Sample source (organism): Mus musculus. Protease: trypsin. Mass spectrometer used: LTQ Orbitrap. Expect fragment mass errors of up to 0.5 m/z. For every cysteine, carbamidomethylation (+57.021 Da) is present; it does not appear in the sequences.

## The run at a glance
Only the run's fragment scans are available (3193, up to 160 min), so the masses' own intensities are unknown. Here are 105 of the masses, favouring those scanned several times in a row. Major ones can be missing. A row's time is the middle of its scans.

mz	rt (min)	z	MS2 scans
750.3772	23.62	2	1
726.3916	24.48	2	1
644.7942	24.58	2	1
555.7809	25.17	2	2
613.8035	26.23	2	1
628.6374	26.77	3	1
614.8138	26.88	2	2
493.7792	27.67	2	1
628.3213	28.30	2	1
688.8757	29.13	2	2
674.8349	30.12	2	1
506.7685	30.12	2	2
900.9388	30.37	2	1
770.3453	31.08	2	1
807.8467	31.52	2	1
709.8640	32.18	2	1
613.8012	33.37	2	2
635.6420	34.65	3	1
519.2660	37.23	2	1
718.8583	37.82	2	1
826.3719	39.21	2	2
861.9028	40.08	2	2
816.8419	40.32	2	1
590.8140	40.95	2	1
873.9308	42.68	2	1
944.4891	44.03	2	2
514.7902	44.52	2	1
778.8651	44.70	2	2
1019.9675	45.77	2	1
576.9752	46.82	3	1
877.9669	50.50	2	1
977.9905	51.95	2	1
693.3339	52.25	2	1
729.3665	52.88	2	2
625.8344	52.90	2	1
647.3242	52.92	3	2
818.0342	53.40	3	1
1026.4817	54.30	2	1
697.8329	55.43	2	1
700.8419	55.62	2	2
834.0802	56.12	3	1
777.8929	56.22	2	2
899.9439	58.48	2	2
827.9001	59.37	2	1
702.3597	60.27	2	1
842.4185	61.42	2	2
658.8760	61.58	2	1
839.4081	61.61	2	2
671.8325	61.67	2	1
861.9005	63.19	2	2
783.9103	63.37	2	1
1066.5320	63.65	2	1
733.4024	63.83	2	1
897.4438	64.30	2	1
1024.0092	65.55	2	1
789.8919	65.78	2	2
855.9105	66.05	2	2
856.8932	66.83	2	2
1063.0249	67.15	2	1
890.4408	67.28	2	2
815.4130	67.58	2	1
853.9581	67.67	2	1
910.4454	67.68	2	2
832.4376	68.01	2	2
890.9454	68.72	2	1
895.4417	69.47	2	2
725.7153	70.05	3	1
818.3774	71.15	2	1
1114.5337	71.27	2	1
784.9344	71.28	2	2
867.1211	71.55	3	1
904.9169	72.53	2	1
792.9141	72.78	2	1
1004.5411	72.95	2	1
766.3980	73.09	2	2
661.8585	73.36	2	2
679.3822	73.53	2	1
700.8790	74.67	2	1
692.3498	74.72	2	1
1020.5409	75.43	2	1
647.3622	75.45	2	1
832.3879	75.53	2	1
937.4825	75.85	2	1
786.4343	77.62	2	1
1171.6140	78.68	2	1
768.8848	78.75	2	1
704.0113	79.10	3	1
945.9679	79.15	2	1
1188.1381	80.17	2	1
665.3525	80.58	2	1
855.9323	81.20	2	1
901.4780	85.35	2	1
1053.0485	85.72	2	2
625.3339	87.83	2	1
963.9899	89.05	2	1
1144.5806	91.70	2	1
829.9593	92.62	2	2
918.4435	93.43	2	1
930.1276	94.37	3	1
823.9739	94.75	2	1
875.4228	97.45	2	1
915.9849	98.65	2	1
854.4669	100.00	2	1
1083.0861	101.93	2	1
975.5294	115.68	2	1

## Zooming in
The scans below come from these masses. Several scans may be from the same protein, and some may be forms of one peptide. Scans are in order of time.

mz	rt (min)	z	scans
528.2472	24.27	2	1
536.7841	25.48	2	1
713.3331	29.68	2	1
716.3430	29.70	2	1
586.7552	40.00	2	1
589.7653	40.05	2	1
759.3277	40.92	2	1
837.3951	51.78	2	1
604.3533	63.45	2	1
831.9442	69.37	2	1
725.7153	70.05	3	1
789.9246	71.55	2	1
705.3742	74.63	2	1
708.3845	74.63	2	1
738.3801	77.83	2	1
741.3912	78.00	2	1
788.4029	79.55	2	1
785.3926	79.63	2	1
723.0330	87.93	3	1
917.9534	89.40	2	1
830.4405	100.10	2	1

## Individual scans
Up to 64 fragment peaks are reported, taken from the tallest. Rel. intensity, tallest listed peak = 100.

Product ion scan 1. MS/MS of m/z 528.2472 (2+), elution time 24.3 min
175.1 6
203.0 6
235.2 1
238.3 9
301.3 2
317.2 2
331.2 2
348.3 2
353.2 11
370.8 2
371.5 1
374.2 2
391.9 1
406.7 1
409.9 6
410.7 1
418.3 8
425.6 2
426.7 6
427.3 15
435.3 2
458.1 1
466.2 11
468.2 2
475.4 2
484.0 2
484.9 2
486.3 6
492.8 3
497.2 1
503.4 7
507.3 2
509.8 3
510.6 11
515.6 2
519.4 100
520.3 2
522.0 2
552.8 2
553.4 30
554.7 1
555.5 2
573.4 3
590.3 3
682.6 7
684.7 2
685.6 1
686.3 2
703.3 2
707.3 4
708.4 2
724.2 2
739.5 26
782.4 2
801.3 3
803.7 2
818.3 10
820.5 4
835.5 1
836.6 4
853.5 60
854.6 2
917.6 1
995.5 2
Marked peaks: 238.3 = y(2), 353.2 = y(3), 466.2 = y(4), 553.4 = y(5), 682.6 = y(6), 739.5 = y(7), 853.5 = y(8), 427.3 = y(8)²⁺, 492.8 = y(9)²⁺, 203.0 = b(2), 317.2 = b(3), 503.4 = b(5), 590.3 = b(6), 703.3 = b(7), 818.3 = b(8), 836.6 = y(8)-NH3, 418.3 = y(8)-H2O²⁺, 486.3 = b(5)-NH3, 573.4 = b(6)-NH3, 686.3 = b(7)-NH3, 801.3 = b(8)-NH3, 175.1 = a(2), 519.4 = p-H2O²⁺, 854.6 = y(8)+i
Proposed peptide: AMNGESLDGR(+6), 99%

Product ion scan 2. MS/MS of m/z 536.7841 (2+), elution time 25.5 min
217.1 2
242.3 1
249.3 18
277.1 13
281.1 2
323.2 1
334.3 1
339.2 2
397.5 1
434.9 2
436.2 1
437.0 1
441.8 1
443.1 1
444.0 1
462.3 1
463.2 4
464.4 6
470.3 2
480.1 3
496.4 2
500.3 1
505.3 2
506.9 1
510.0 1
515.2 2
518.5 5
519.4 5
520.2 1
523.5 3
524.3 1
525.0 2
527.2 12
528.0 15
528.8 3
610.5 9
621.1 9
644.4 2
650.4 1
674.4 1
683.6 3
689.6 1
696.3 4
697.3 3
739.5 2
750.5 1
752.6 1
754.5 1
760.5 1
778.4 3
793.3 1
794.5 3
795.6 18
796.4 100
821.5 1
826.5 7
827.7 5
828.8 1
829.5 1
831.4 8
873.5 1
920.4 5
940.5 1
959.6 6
Marked peaks: 523.5 = y(5), 610.5 = y(6), 739.5 = y(7), 796.4 = y(8), 959.6 = y(9), 277.1 = b(2), 463.2 = b(4), 621.1 = b(6), 920.4 = b(9), 778.4 = y(8)-H2O, 249.3 = a(2), 528.0 = p-H2O²⁺, 524.3 = y(5)+i
Proposed peptide: IYGESAEAVK(+6), 99%

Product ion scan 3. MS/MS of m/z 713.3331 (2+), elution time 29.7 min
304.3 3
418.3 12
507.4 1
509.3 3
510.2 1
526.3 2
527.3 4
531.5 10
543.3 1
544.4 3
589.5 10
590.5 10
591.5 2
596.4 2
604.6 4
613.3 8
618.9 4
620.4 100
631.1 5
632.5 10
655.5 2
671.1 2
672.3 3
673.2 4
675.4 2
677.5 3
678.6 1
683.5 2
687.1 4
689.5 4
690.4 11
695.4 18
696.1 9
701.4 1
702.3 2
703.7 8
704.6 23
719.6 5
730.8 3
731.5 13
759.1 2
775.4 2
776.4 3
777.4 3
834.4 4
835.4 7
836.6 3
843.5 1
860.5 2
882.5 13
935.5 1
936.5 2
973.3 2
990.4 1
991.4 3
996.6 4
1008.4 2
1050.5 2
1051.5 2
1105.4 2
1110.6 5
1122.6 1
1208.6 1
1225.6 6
Marked peaks: 304.3 = y(2), 418.3 = y(3), 531.5 = y(4), 632.5 = y(5), 719.6 = y(6), 882.5 = y(7), 996.6 = y(8), 1110.6 = y(9), 1225.6 = y(10), 613.3 = y(10)²⁺, 544.4 = b(5), 1122.6 = b(10), 527.3 = b(5)-NH3, 689.5 = b(6)-H2O, 690.4 = b(6)-NH3, 776.4 = b(7)-H2O, 777.4 = b(7)-NH3, 991.4 = b(9)-NH3, 704.6 = p-H2O²⁺
Proposed peptide: SLDNNYSTLNER, 99%

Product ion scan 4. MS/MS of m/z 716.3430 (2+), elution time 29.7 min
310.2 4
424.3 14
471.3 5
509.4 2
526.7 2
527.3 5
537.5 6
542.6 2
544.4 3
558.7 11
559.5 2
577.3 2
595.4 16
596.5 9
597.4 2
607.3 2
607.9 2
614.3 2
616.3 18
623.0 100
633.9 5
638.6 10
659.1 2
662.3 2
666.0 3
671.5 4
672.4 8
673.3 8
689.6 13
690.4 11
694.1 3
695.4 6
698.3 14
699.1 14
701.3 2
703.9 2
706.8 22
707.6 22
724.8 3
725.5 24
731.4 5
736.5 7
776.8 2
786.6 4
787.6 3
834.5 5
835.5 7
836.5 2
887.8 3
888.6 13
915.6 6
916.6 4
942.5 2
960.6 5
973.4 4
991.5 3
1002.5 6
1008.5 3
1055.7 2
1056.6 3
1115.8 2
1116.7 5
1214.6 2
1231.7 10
Against scan 3, this peptide measures about 6.02 Da heavier. Recurring here: that scan's b(5). Moved by the same mass: scan 3's y(2) to 310.2, y(3) to 424.3, y(4) to 537.5, y(5) to 638.6, y(6) to 725.5.
Marked peaks: 310.2 = y(2), 424.3 = y(3), 537.5 = y(4), 638.6 = y(5), 725.5 = y(6), 888.6 = y(7), 1002.5 = y(8), 1116.7 = y(9), 558.7 = y(9)²⁺, 1231.7 = y(10), 616.3 = y(10)²⁺, 544.4 = b(5), 1008.5 = b(9), 1214.6 = y(10)-NH3, 527.3 = b(5)-NH3, 991.5 = b(9)-NH3
Proposed peptide: SLDNNYSTLNER(+6), 99%

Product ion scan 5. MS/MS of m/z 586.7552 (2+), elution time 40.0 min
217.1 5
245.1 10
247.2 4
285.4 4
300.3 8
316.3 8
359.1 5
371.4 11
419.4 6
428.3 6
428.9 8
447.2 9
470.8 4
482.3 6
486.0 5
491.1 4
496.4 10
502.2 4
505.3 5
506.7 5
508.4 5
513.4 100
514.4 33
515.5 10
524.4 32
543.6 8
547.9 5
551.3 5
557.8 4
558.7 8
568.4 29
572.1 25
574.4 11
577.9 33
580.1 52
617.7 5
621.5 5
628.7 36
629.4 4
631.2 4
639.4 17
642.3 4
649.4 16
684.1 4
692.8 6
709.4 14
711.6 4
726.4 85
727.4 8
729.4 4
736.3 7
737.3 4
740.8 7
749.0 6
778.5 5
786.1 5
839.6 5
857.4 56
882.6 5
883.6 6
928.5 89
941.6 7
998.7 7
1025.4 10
Marked peaks: 524.4 = y(4), 639.4 = y(5), 726.4 = y(6), 857.4 = y(7), 928.5 = y(8), 1025.4 = y(9), 513.4 = y(9)²⁺, 245.1 = b(2), 316.3 = b(3), 447.2 = b(4), 649.4 = b(6), 883.6 = b(8), 709.4 = y(6)-NH3, 217.1 = a(2), 419.4 = a(4), 577.9 = p-H2O²⁺, 727.4 = y(6)+i
Proposed peptide: FPAMSDAYDR, 99%

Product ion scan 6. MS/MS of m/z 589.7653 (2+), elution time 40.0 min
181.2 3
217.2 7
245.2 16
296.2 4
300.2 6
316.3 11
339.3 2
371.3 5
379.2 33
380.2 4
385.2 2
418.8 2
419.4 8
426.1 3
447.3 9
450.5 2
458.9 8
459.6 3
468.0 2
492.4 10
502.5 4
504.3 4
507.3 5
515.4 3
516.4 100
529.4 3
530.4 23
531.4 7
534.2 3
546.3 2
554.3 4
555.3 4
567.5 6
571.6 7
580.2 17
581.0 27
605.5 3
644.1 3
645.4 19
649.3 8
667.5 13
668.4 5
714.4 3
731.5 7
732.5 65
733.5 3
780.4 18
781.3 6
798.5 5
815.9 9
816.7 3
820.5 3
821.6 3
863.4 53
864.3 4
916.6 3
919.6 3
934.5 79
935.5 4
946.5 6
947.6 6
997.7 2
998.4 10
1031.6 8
Relative to scan 5, the neutral mass is about 6.02 Da heavier. Recurring here: scan 5's b(2), b(3), b(4) and b(6). Shifted by that mass: that scan's y(4) to 530.4, y(5) to 645.4, y(6) to 732.5, y(7) to 863.4, y(8) to 934.5.
Marked peaks: 181.2 = y(1), 296.2 = y(2), 530.4 = y(4), 645.4 = y(5), 732.5 = y(6), 863.4 = y(7), 934.5 = y(8), 1031.6 = y(9), 516.4 = y(9)²⁺, 245.2 = b(2), 316.3 = b(3), 447.3 = b(4), 534.2 = b(5), 649.3 = b(6), 998.4 = b(9), 714.4 = y(6)-H2O, 217.2 = a(2), 581.0 = p-H2O²⁺, 531.4 = y(4)+i, 733.5 = y(6)+i, 864.3 = y(7)+i, 935.5 = y(8)+i
Proposed peptide: FPAMSDAYDR(+6), 99%

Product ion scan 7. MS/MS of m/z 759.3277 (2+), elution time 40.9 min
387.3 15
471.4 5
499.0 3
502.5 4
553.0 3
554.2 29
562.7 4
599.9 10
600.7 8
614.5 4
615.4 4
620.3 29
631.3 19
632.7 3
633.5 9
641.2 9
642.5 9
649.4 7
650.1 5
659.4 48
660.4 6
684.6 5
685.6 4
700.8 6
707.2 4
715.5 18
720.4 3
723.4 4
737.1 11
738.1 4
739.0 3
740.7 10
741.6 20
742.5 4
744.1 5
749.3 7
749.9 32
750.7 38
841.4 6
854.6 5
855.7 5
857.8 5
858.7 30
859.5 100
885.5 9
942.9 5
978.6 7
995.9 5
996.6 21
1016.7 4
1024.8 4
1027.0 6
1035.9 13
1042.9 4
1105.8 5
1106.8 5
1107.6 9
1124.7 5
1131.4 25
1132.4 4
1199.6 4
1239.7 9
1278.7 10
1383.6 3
Marked peaks: 387.3 = y(3), 502.5 = y(4), 633.5 = y(5), 859.5 = y(7), 996.6 = y(8), 499.0 = y(8)²⁺, 1124.7 = y(9), 1239.7 = y(10), 620.3 = y(10)²⁺, 659.4 = b(5), 885.5 = b(7), 1131.4 = b(9), 1278.7 = b(10), 615.4 = y(5)-H2O, 841.4 = y(7)-H2O, 978.6 = y(8)-H2O, 1107.6 = y(9)-NH3, 641.2 = b(5)-H2O, 750.7 = p-H2O²⁺, 660.4 = b(5)+i, 1132.4 = b(9)+i
Proposed peptide: FMDQHPEMDFSK(+6), 99%

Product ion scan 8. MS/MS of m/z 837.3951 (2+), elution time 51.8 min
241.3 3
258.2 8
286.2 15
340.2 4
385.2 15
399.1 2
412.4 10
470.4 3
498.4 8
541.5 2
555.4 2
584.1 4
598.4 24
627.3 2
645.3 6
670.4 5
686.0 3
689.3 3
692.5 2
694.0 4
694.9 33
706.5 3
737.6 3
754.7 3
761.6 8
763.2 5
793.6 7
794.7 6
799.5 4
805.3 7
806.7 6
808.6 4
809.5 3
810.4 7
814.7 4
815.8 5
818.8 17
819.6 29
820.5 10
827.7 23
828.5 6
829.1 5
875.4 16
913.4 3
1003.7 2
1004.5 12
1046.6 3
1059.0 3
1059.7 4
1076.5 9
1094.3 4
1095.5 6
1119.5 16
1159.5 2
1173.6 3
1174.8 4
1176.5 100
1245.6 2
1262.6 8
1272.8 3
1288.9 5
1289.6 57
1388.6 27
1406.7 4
Marked peaks: 412.4 = y(4), 598.4 = y(6), 875.4 = y(8), 1004.5 = y(9), 1119.5 = y(10), 1176.5 = y(11), 1289.6 = y(12), 645.3 = y(12)²⁺, 694.9 = y(13)²⁺, 286.2 = b(2), 385.2 = b(3), 498.4 = b(4), 555.4 = b(5), 670.4 = b(6), 799.5 = b(7), 913.4 = b(8), 1076.5 = b(9), 1262.6 = b(11), 1406.7 = b(13), 1159.5 = y(11)-NH3, 1059.7 = b(9)-NH3, 1245.6 = b(11)-NH3, 258.2 = a(2), 470.4 = a(4), 1388.6 = y(13) or b(13)-H2O
Proposed peptide: WVVIGDENYGEGSSR(+6), 99%

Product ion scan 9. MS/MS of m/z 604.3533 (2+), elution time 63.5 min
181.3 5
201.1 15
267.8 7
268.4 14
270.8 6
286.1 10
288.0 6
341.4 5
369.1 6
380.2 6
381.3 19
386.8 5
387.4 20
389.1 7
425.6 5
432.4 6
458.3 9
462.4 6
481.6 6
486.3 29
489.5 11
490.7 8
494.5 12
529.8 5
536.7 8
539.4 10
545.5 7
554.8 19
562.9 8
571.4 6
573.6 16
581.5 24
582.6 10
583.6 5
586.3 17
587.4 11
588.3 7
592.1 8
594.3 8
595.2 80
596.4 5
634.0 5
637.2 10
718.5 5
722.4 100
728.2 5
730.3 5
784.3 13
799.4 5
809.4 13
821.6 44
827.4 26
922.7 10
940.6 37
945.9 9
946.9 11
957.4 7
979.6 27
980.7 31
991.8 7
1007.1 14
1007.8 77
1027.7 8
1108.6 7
Marked peaks: 181.3 = y(1), 268.4 = y(2), 381.3 = y(3), 494.5 = y(4), 722.4 = y(6), 821.6 = y(7), 1007.8 = y(9), 1108.6 = y(10), 554.8 = y(10)²⁺, 201.1 = b(2), 387.4 = b(4), 486.3 = b(5), 827.4 = b(8), 940.6 = b(9), 1027.7 = b(10), 369.1 = b(4)-H2O, 581.5 = b(6)-H2O, 809.4 = b(8)-H2O, 458.3 = a(5), 571.4 = a(6), 595.2 = p-H2O²⁺, 582.6 = b(6)-H2O+i
Proposed peptide: VTGEVLDILSR(+6), 99%

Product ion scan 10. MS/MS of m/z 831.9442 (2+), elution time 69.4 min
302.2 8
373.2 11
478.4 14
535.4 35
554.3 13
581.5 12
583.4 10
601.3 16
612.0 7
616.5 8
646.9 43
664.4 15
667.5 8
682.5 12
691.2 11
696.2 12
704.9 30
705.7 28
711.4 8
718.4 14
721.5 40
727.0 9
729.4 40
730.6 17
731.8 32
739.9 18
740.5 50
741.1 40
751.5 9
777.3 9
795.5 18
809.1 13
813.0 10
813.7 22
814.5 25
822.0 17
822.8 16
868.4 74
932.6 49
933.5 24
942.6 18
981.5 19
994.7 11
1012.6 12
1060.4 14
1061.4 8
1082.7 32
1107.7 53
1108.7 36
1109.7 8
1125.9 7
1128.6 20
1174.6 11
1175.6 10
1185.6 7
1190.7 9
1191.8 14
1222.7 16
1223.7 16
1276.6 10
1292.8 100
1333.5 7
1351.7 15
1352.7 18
Marked peaks: 478.4 = y(4), 535.4 = y(5), 721.5 = y(7), 868.4 = y(8), 981.5 = y(9), 1082.7 = y(10), 1292.8 = y(12), 646.9 = y(12)²⁺, 711.4 = y(13)²⁺, 739.9 = y(14)²⁺, 581.5 = b(6), 682.5 = b(7), 795.5 = b(8), 942.6 = b(9), 1128.6 = b(11), 1185.6 = b(12), 664.4 = y(6) or b(7)-H2O
Proposed peptide: ALGEPITLFGEGPAER(+6), 99%

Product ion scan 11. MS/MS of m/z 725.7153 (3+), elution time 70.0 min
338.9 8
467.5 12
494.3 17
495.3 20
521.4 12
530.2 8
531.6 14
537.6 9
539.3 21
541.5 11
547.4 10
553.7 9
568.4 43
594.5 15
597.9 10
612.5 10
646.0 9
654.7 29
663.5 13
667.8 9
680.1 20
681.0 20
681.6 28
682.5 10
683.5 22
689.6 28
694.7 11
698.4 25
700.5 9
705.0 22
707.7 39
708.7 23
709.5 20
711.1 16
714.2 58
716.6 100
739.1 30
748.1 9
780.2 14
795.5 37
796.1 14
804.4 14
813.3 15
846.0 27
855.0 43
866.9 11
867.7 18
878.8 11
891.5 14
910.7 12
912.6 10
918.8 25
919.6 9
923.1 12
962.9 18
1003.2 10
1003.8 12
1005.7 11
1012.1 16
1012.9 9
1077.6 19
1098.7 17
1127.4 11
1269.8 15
Marked peaks: 568.4 = y(5), 681.6 = y(6), 867.7 = y(8), 1077.6 = y(10), 539.3 = y(10)²⁺, 813.3 = y(15)²⁺, 521.4 = b(8)²⁺, 698.4 = b(12)²⁺, 748.1 = b(13)²⁺, 855.0 = b(15)²⁺, 1012.1 = b(18)²⁺, 646.0 = b(11)-H2O²⁺, 795.5 = b(14)-H2O²⁺, 1003.2 = b(18)-H2O²⁺, 682.5 = y(6)+i
Proposed peptide: R(+6)EEEEFNTGPLSVLTQSVK(+6), 99%

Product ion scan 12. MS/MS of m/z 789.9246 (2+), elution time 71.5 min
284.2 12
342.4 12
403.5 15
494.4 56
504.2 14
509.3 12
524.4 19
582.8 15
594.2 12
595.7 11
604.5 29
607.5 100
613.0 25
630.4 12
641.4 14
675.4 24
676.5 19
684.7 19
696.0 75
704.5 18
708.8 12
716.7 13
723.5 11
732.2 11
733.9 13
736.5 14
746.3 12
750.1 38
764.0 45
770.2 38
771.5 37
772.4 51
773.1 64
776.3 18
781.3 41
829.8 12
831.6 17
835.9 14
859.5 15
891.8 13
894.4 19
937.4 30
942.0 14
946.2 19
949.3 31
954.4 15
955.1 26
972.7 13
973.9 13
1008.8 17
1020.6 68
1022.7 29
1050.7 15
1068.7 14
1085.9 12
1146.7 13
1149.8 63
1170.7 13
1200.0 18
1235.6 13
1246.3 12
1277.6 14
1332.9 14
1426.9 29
Marked peaks: 494.4 = y(4), 607.5 = y(5), 949.3 = y(8), 1020.6 = y(9), 1149.8 = y(10), 1277.6 = y(11), 696.0 = y(12)²⁺, 630.4 = b(6), 859.5 = b(8), 972.7 = b(9), 1426.9 = b(13), 284.2 = b(3)-H2O, 954.4 = b(9)-H2O, 1068.7 = b(10)-NH3, 781.3 = p-H2O²⁺
Proposed peptide: STLQEANDILNNLK(+6), 99%

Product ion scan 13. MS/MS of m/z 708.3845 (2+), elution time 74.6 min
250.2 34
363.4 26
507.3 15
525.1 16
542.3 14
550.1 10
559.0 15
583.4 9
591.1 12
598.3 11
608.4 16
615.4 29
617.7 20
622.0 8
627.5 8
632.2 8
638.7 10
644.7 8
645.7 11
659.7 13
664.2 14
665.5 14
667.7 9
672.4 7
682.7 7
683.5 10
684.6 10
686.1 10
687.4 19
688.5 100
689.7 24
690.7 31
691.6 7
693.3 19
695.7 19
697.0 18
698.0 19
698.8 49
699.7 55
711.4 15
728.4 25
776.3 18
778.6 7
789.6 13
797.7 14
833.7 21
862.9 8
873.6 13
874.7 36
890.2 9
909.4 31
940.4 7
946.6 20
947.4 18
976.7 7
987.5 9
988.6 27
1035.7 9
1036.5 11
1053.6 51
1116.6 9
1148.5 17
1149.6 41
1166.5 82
Marked peaks: 250.2 = y(2), 363.4 = y(3), 688.5 = y(6), 874.7 = y(7), 988.6 = y(8), 1116.6 = y(9), 559.0 = y(9)²⁺, 615.4 = y(10)²⁺, 542.3 = b(5), 728.4 = b(6), 940.4 = b(8), 1053.6 = b(9), 1166.5 = b(10), 711.4 = b(6)-NH3, 1036.5 = b(9)-NH3, 699.7 = p-H2O²⁺, 689.7 = y(6)+i
Proposed peptide: GELQNWPDLLPK(+6), 99%

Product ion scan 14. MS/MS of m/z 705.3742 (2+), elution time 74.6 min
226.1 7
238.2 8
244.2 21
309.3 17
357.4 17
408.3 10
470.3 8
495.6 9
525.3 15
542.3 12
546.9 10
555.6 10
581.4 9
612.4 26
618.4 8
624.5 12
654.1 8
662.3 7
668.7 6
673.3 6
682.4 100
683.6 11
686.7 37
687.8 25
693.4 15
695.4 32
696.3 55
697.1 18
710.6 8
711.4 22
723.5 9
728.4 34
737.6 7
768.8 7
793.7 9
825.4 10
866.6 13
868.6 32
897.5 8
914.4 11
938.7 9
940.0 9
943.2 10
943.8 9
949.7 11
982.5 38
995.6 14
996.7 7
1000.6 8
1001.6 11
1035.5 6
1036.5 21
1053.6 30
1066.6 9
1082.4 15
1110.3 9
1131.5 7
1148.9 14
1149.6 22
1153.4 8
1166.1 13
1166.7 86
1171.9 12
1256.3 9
Relative to scan 13, this peptide measures about 6.02 Da lighter. Shared peaks include that scan's b(5), b(6), b(9) and b(10). Moved by the same mass: scan 13's y(2) to 244.2, y(3) to 357.4, y(6) to 682.4, y(7) to 868.6, y(8) to 982.5.
Marked peaks: 244.2 = y(2), 357.4 = y(3), 470.3 = y(4), 682.4 = y(6), 868.6 = y(7), 982.5 = y(8), 612.4 = y(10)²⁺, 542.3 = b(5), 728.4 = b(6), 825.4 = b(7), 1053.6 = b(9), 1166.7 = b(10), 226.1 = y(2)-H2O, 525.3 = b(5)-NH3, 711.4 = b(6)-NH3, 1035.5 = b(9)-H2O, 1036.5 = b(9)-NH3, 1149.6 = b(10)-NH3, 696.3 = p-H2O²⁺, 683.6 = y(6)+i
Proposed peptide: GELQNWPDLLPK, 99%

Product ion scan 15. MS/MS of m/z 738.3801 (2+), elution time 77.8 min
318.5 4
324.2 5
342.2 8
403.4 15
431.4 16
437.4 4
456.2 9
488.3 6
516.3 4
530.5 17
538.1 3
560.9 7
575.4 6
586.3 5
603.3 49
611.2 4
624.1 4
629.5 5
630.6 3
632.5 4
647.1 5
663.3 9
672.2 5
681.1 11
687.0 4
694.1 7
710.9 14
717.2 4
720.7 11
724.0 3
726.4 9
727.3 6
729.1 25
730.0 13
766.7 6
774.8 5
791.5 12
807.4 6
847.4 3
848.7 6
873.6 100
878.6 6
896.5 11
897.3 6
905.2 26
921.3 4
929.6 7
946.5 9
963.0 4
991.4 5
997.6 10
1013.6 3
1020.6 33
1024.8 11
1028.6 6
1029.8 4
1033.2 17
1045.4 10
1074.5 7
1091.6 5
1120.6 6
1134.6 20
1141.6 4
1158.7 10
Marked peaks: 431.4 = y(4), 530.5 = y(5), 629.5 = y(6), 873.6 = y(8), 437.4 = y(8)²⁺, 1020.6 = y(9), 1134.6 = y(10), 632.5 = y(11)²⁺, 681.1 = y(12)²⁺, 342.2 = b(3), 456.2 = b(4), 603.3 = b(5), 847.4 = b(7), 946.5 = b(8), 1045.4 = b(9), 1158.7 = b(10), 324.2 = b(3)-H2O, 586.3 = b(5)-NH3, 1028.6 = b(9)-NH3, 1141.6 = b(10)-NH3, 575.4 = a(5)
Proposed peptide: DPENFPFVVLGNK, 99%

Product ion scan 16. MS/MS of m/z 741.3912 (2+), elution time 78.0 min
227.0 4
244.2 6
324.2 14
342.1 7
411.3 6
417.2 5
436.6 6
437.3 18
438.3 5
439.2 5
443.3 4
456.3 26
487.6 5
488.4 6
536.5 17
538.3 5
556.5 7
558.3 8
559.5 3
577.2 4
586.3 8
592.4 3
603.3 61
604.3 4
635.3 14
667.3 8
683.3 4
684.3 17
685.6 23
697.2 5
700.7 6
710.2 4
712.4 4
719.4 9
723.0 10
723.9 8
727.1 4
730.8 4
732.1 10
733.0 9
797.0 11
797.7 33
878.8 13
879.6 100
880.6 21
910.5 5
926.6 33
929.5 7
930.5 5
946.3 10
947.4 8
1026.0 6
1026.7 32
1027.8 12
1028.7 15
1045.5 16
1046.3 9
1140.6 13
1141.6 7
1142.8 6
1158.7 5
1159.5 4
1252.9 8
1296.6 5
Relative to scan 15, this peptide measures about 6.02 Da heavier. The peaks in common include scan 15's b(3), b(4), b(5), b(8), b(9) and b(10). Moved by the same mass: that scan's y(4) to 437.3, y(5) to 536.5, y(6) to 635.3, y(8) to 879.6, y(9) to 1026.7.
Marked peaks: 324.2 = y(3), 437.3 = y(4), 536.5 = y(5), 635.3 = y(6), 879.6 = y(8), 1026.7 = y(9), 684.3 = y(12)²⁺, 342.1 = b(3), 456.3 = b(4), 603.3 = b(5), 946.3 = b(8), 1045.5 = b(9), 1158.7 = b(10), 586.3 = b(5)-NH3, 683.3 = b(6)-NH3, 929.5 = b(8)-NH3, 1140.6 = y(10) or b(10)-H2O, 604.3 = b(5)+i, 880.6 = y(8)+i, 930.5 = b(8)-NH3+i, 1027.8 = y(9)+i, 1046.3 = b(9)+i
Proposed peptide: DPENFPFVVLGNK(+6), 99%

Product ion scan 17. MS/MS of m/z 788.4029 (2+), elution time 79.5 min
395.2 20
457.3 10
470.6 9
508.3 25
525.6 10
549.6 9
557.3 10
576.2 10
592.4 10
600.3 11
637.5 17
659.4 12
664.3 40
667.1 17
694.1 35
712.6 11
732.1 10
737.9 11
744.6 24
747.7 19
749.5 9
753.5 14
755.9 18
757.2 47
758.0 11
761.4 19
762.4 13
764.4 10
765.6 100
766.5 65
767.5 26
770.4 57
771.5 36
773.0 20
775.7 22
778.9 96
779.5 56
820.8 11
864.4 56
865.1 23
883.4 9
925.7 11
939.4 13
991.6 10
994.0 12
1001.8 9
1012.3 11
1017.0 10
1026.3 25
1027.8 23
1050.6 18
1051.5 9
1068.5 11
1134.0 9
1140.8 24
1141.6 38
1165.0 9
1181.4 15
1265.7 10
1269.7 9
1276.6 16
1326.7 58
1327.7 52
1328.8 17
Marked peaks: 395.2 = y(3), 508.3 = y(4), 637.5 = y(5), 765.6 = y(6), 864.4 = y(7), 1141.6 = y(9), 1327.7 = y(11), 664.3 = y(11)²⁺, 737.9 = y(12)²⁺, 939.4 = b(8), 1068.5 = b(9), 1181.4 = b(10), 1276.6 = b(11)-H2O, 779.5 = p-H2O²⁺, 1328.8 = y(11)+i
Proposed peptide: TFGENYVQELLEK(+6), 99%

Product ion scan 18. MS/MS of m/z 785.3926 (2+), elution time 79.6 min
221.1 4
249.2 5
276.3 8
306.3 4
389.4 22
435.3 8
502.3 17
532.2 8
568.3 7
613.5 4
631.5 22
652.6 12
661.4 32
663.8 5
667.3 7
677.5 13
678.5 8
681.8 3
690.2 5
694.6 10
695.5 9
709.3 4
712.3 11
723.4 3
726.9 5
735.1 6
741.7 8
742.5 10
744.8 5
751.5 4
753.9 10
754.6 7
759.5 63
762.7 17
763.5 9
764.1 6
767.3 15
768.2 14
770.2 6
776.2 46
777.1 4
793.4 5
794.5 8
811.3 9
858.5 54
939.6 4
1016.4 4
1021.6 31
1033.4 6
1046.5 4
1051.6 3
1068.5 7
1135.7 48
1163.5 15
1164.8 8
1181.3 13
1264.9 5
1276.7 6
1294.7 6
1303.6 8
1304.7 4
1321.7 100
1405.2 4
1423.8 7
Compared with scan 17, this peptide measures about 6.02 Da lighter. The peaks in common include scan 17's b(8) and b(9). Shifted by that mass: scan 17's y(3) to 389.4, y(4) to 502.3, y(5) to 631.5, y(6) to 759.5, y(7) to 858.5.
Marked peaks: 276.3 = y(2), 389.4 = y(3), 502.3 = y(4), 631.5 = y(5), 759.5 = y(6), 858.5 = y(7), 1021.6 = y(8), 1135.7 = y(9), 568.3 = y(9)²⁺, 1264.9 = y(10), 1321.7 = y(11), 661.4 = y(11)²⁺, 735.1 = y(12)²⁺, 249.2 = b(2), 306.3 = b(3), 435.3 = b(4), 712.3 = b(6), 811.3 = b(7), 939.6 = b(8), 1068.5 = b(9), 1294.7 = b(11), 1423.8 = b(12), 613.5 = y(5)-H2O, 742.5 = y(6)-NH3, 1303.6 = y(11)-H2O, 652.6 = y(11)-H2O²⁺, 532.2 = b(5)-NH3, 793.4 = b(7)-H2O, 794.5 = b(7)-NH3, 1051.6 = b(9)-NH3, 1163.5 = b(10)-H2O, 1276.7 = b(11)-H2O, 221.1 = a(2), 776.2 = p-H2O²⁺
Proposed peptide: TFGENYVQELLEK, 99%

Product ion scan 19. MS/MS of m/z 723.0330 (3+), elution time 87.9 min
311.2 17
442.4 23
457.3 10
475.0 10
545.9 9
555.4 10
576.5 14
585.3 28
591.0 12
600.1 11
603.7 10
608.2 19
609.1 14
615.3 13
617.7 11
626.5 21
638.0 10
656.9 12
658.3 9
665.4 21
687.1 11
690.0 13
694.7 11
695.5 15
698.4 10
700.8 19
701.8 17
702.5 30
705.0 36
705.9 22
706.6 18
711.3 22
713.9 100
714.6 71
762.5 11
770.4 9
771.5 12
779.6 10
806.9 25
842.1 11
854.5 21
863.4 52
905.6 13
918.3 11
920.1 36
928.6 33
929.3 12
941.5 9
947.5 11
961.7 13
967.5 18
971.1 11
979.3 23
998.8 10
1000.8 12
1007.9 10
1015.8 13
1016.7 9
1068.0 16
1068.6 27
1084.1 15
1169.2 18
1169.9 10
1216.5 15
Marked peaks: 311.2 = y(3), 442.4 = y(4), 555.4 = y(5), 626.5 = y(6), 967.5 = y(9), 585.3 = y(11)²⁺, 695.5 = b(6), 658.3 = b(12)²⁺, 714.6 = b(13)²⁺, 771.5 = b(14)²⁺, 806.9 = b(15)²⁺, 863.4 = b(16)²⁺, 928.6 = b(17)²⁺, 920.1 = b(17)-H2O²⁺
Proposed peptide: K(+6)ADCTITMADSDLLALMTGK(+6), 99%

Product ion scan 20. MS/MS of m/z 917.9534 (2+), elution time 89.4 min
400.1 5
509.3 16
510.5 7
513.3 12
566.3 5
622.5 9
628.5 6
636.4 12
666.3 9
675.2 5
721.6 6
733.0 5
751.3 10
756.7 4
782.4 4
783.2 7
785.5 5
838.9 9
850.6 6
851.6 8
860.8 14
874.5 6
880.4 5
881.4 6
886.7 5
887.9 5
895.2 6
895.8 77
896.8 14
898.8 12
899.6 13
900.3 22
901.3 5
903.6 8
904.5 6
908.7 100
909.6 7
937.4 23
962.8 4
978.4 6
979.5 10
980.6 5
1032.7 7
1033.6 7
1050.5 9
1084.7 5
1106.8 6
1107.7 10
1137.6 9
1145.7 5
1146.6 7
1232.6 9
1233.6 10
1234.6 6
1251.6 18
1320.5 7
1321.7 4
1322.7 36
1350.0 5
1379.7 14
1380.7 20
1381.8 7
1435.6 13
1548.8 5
Marked peaks: 636.4 = y(6), 751.3 = y(7), 937.4 = y(8), 1050.5 = y(9), 1137.6 = y(10), 1251.6 = y(11), 1322.7 = y(12), 1435.6 = y(13), 1548.8 = y(14), 838.9 = y(15)²⁺, 400.1 = b(4), 513.3 = b(5), 785.5 = b(8), 1084.7 = b(10), 1233.6 = y(11)-H2O, 566.3 = b(6)-H2O, 880.4 = b(9)-H2O, 881.4 = b(9)-NH3, 908.7 = p-H2O²⁺
Proposed peptide: TGQLIANSIWDSVMGDK, 99%

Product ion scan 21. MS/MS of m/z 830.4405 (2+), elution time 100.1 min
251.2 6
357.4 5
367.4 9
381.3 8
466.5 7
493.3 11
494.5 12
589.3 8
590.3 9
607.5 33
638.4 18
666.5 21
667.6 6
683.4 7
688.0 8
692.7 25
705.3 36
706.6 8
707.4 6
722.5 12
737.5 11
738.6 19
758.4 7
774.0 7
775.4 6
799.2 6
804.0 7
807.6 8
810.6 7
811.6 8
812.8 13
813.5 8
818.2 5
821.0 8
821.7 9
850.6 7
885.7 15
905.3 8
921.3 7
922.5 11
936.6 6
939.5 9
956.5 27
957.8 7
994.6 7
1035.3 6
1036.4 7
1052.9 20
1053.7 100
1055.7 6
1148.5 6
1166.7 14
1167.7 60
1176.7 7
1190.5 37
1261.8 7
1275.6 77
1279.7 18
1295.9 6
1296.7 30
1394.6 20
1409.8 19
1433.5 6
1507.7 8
Marked peaks: 381.3 = y(3), 494.5 = y(4), 607.5 = y(5), 738.6 = y(6), 885.7 = y(7), 956.5 = y(8), 1053.7 = y(9), 1167.7 = y(10), 1296.7 = y(11), 1409.8 = y(12), 705.3 = y(12)²⁺, 251.2 = b(2), 493.3 = b(4), 775.4 = b(7), 922.5 = b(8), 1166.7 = b(10), 1279.7 = b(11), 1394.6 = b(12), 1507.7 = b(13), 939.5 = y(8)-NH3, 589.3 = b(5)-H2O, 590.3 = b(5)-NH3, 758.4 = b(7)-NH3, 1036.4 = b(9)-NH3, 1148.5 = b(10)-H2O, 1261.8 = b(11)-H2O, 821.7 = p-H2O²⁺
Proposed peptide: SYLENPAFMLLDLK(+6), 99%

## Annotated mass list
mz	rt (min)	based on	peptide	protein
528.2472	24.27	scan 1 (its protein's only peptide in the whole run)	AMNGESLDGR(+6)	Rbm3 (rests on one peptide)
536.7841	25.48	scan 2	IYGESAEAVK(+6)	Fxr1
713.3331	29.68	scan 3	SLDNNYSTLNER	Ctnnd1
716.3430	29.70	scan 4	SLDNNYSTLNER(+6)	Ctnnd1
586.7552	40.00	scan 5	FPAMSDAYDR	Pnp
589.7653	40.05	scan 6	FPAMSDAYDR(+6)	Pnp
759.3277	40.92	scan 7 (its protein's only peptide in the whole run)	FMDQHPEMDFSK(+6)	Nudc (rests on one peptide)
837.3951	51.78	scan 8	WVVIGDENYGEGSSR(+6)	Aco2
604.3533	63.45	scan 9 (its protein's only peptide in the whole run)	VTGEVLDILSR(+6)	Flot1 (rests on one peptide)
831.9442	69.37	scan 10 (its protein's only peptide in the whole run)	ALGEPITLFGEGPAER(+6)	Prpf4 (rests on one peptide)
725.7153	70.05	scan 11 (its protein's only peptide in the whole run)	R(+6)EEEEFNTGPLSVLTQSVK(+6)	Snrpd2 (rests on one peptide)
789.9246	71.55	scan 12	STLQEANDILNNLK(+6)	Lamc1
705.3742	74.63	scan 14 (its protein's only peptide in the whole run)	GELQNWPDLLPK	Tnpo1 (rests on one peptide)
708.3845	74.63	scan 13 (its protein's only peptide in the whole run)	GELQNWPDLLPK(+6)	Tnpo1 (rests on one peptide)
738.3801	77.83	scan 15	DPENFPFVVLGNK	Rab7a
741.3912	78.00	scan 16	DPENFPFVVLGNK(+6)	Rab7a
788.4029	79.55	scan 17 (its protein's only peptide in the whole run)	TFGENYVQELLEK(+6)	Plpbp (rests on one peptide)
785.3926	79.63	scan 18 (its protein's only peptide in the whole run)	TFGENYVQELLEK	Plpbp (rests on one peptide)
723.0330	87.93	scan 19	K(+6)ADCTITMADSDLLALMTGK(+6)	Scp2
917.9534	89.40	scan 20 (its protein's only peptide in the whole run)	TGQLIANSIWDSVMGDK	Prune2 (rests on one peptide)
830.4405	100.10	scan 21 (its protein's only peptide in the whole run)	SYLENPAFMLLDLK(+6)	Dbt (rests on one peptide)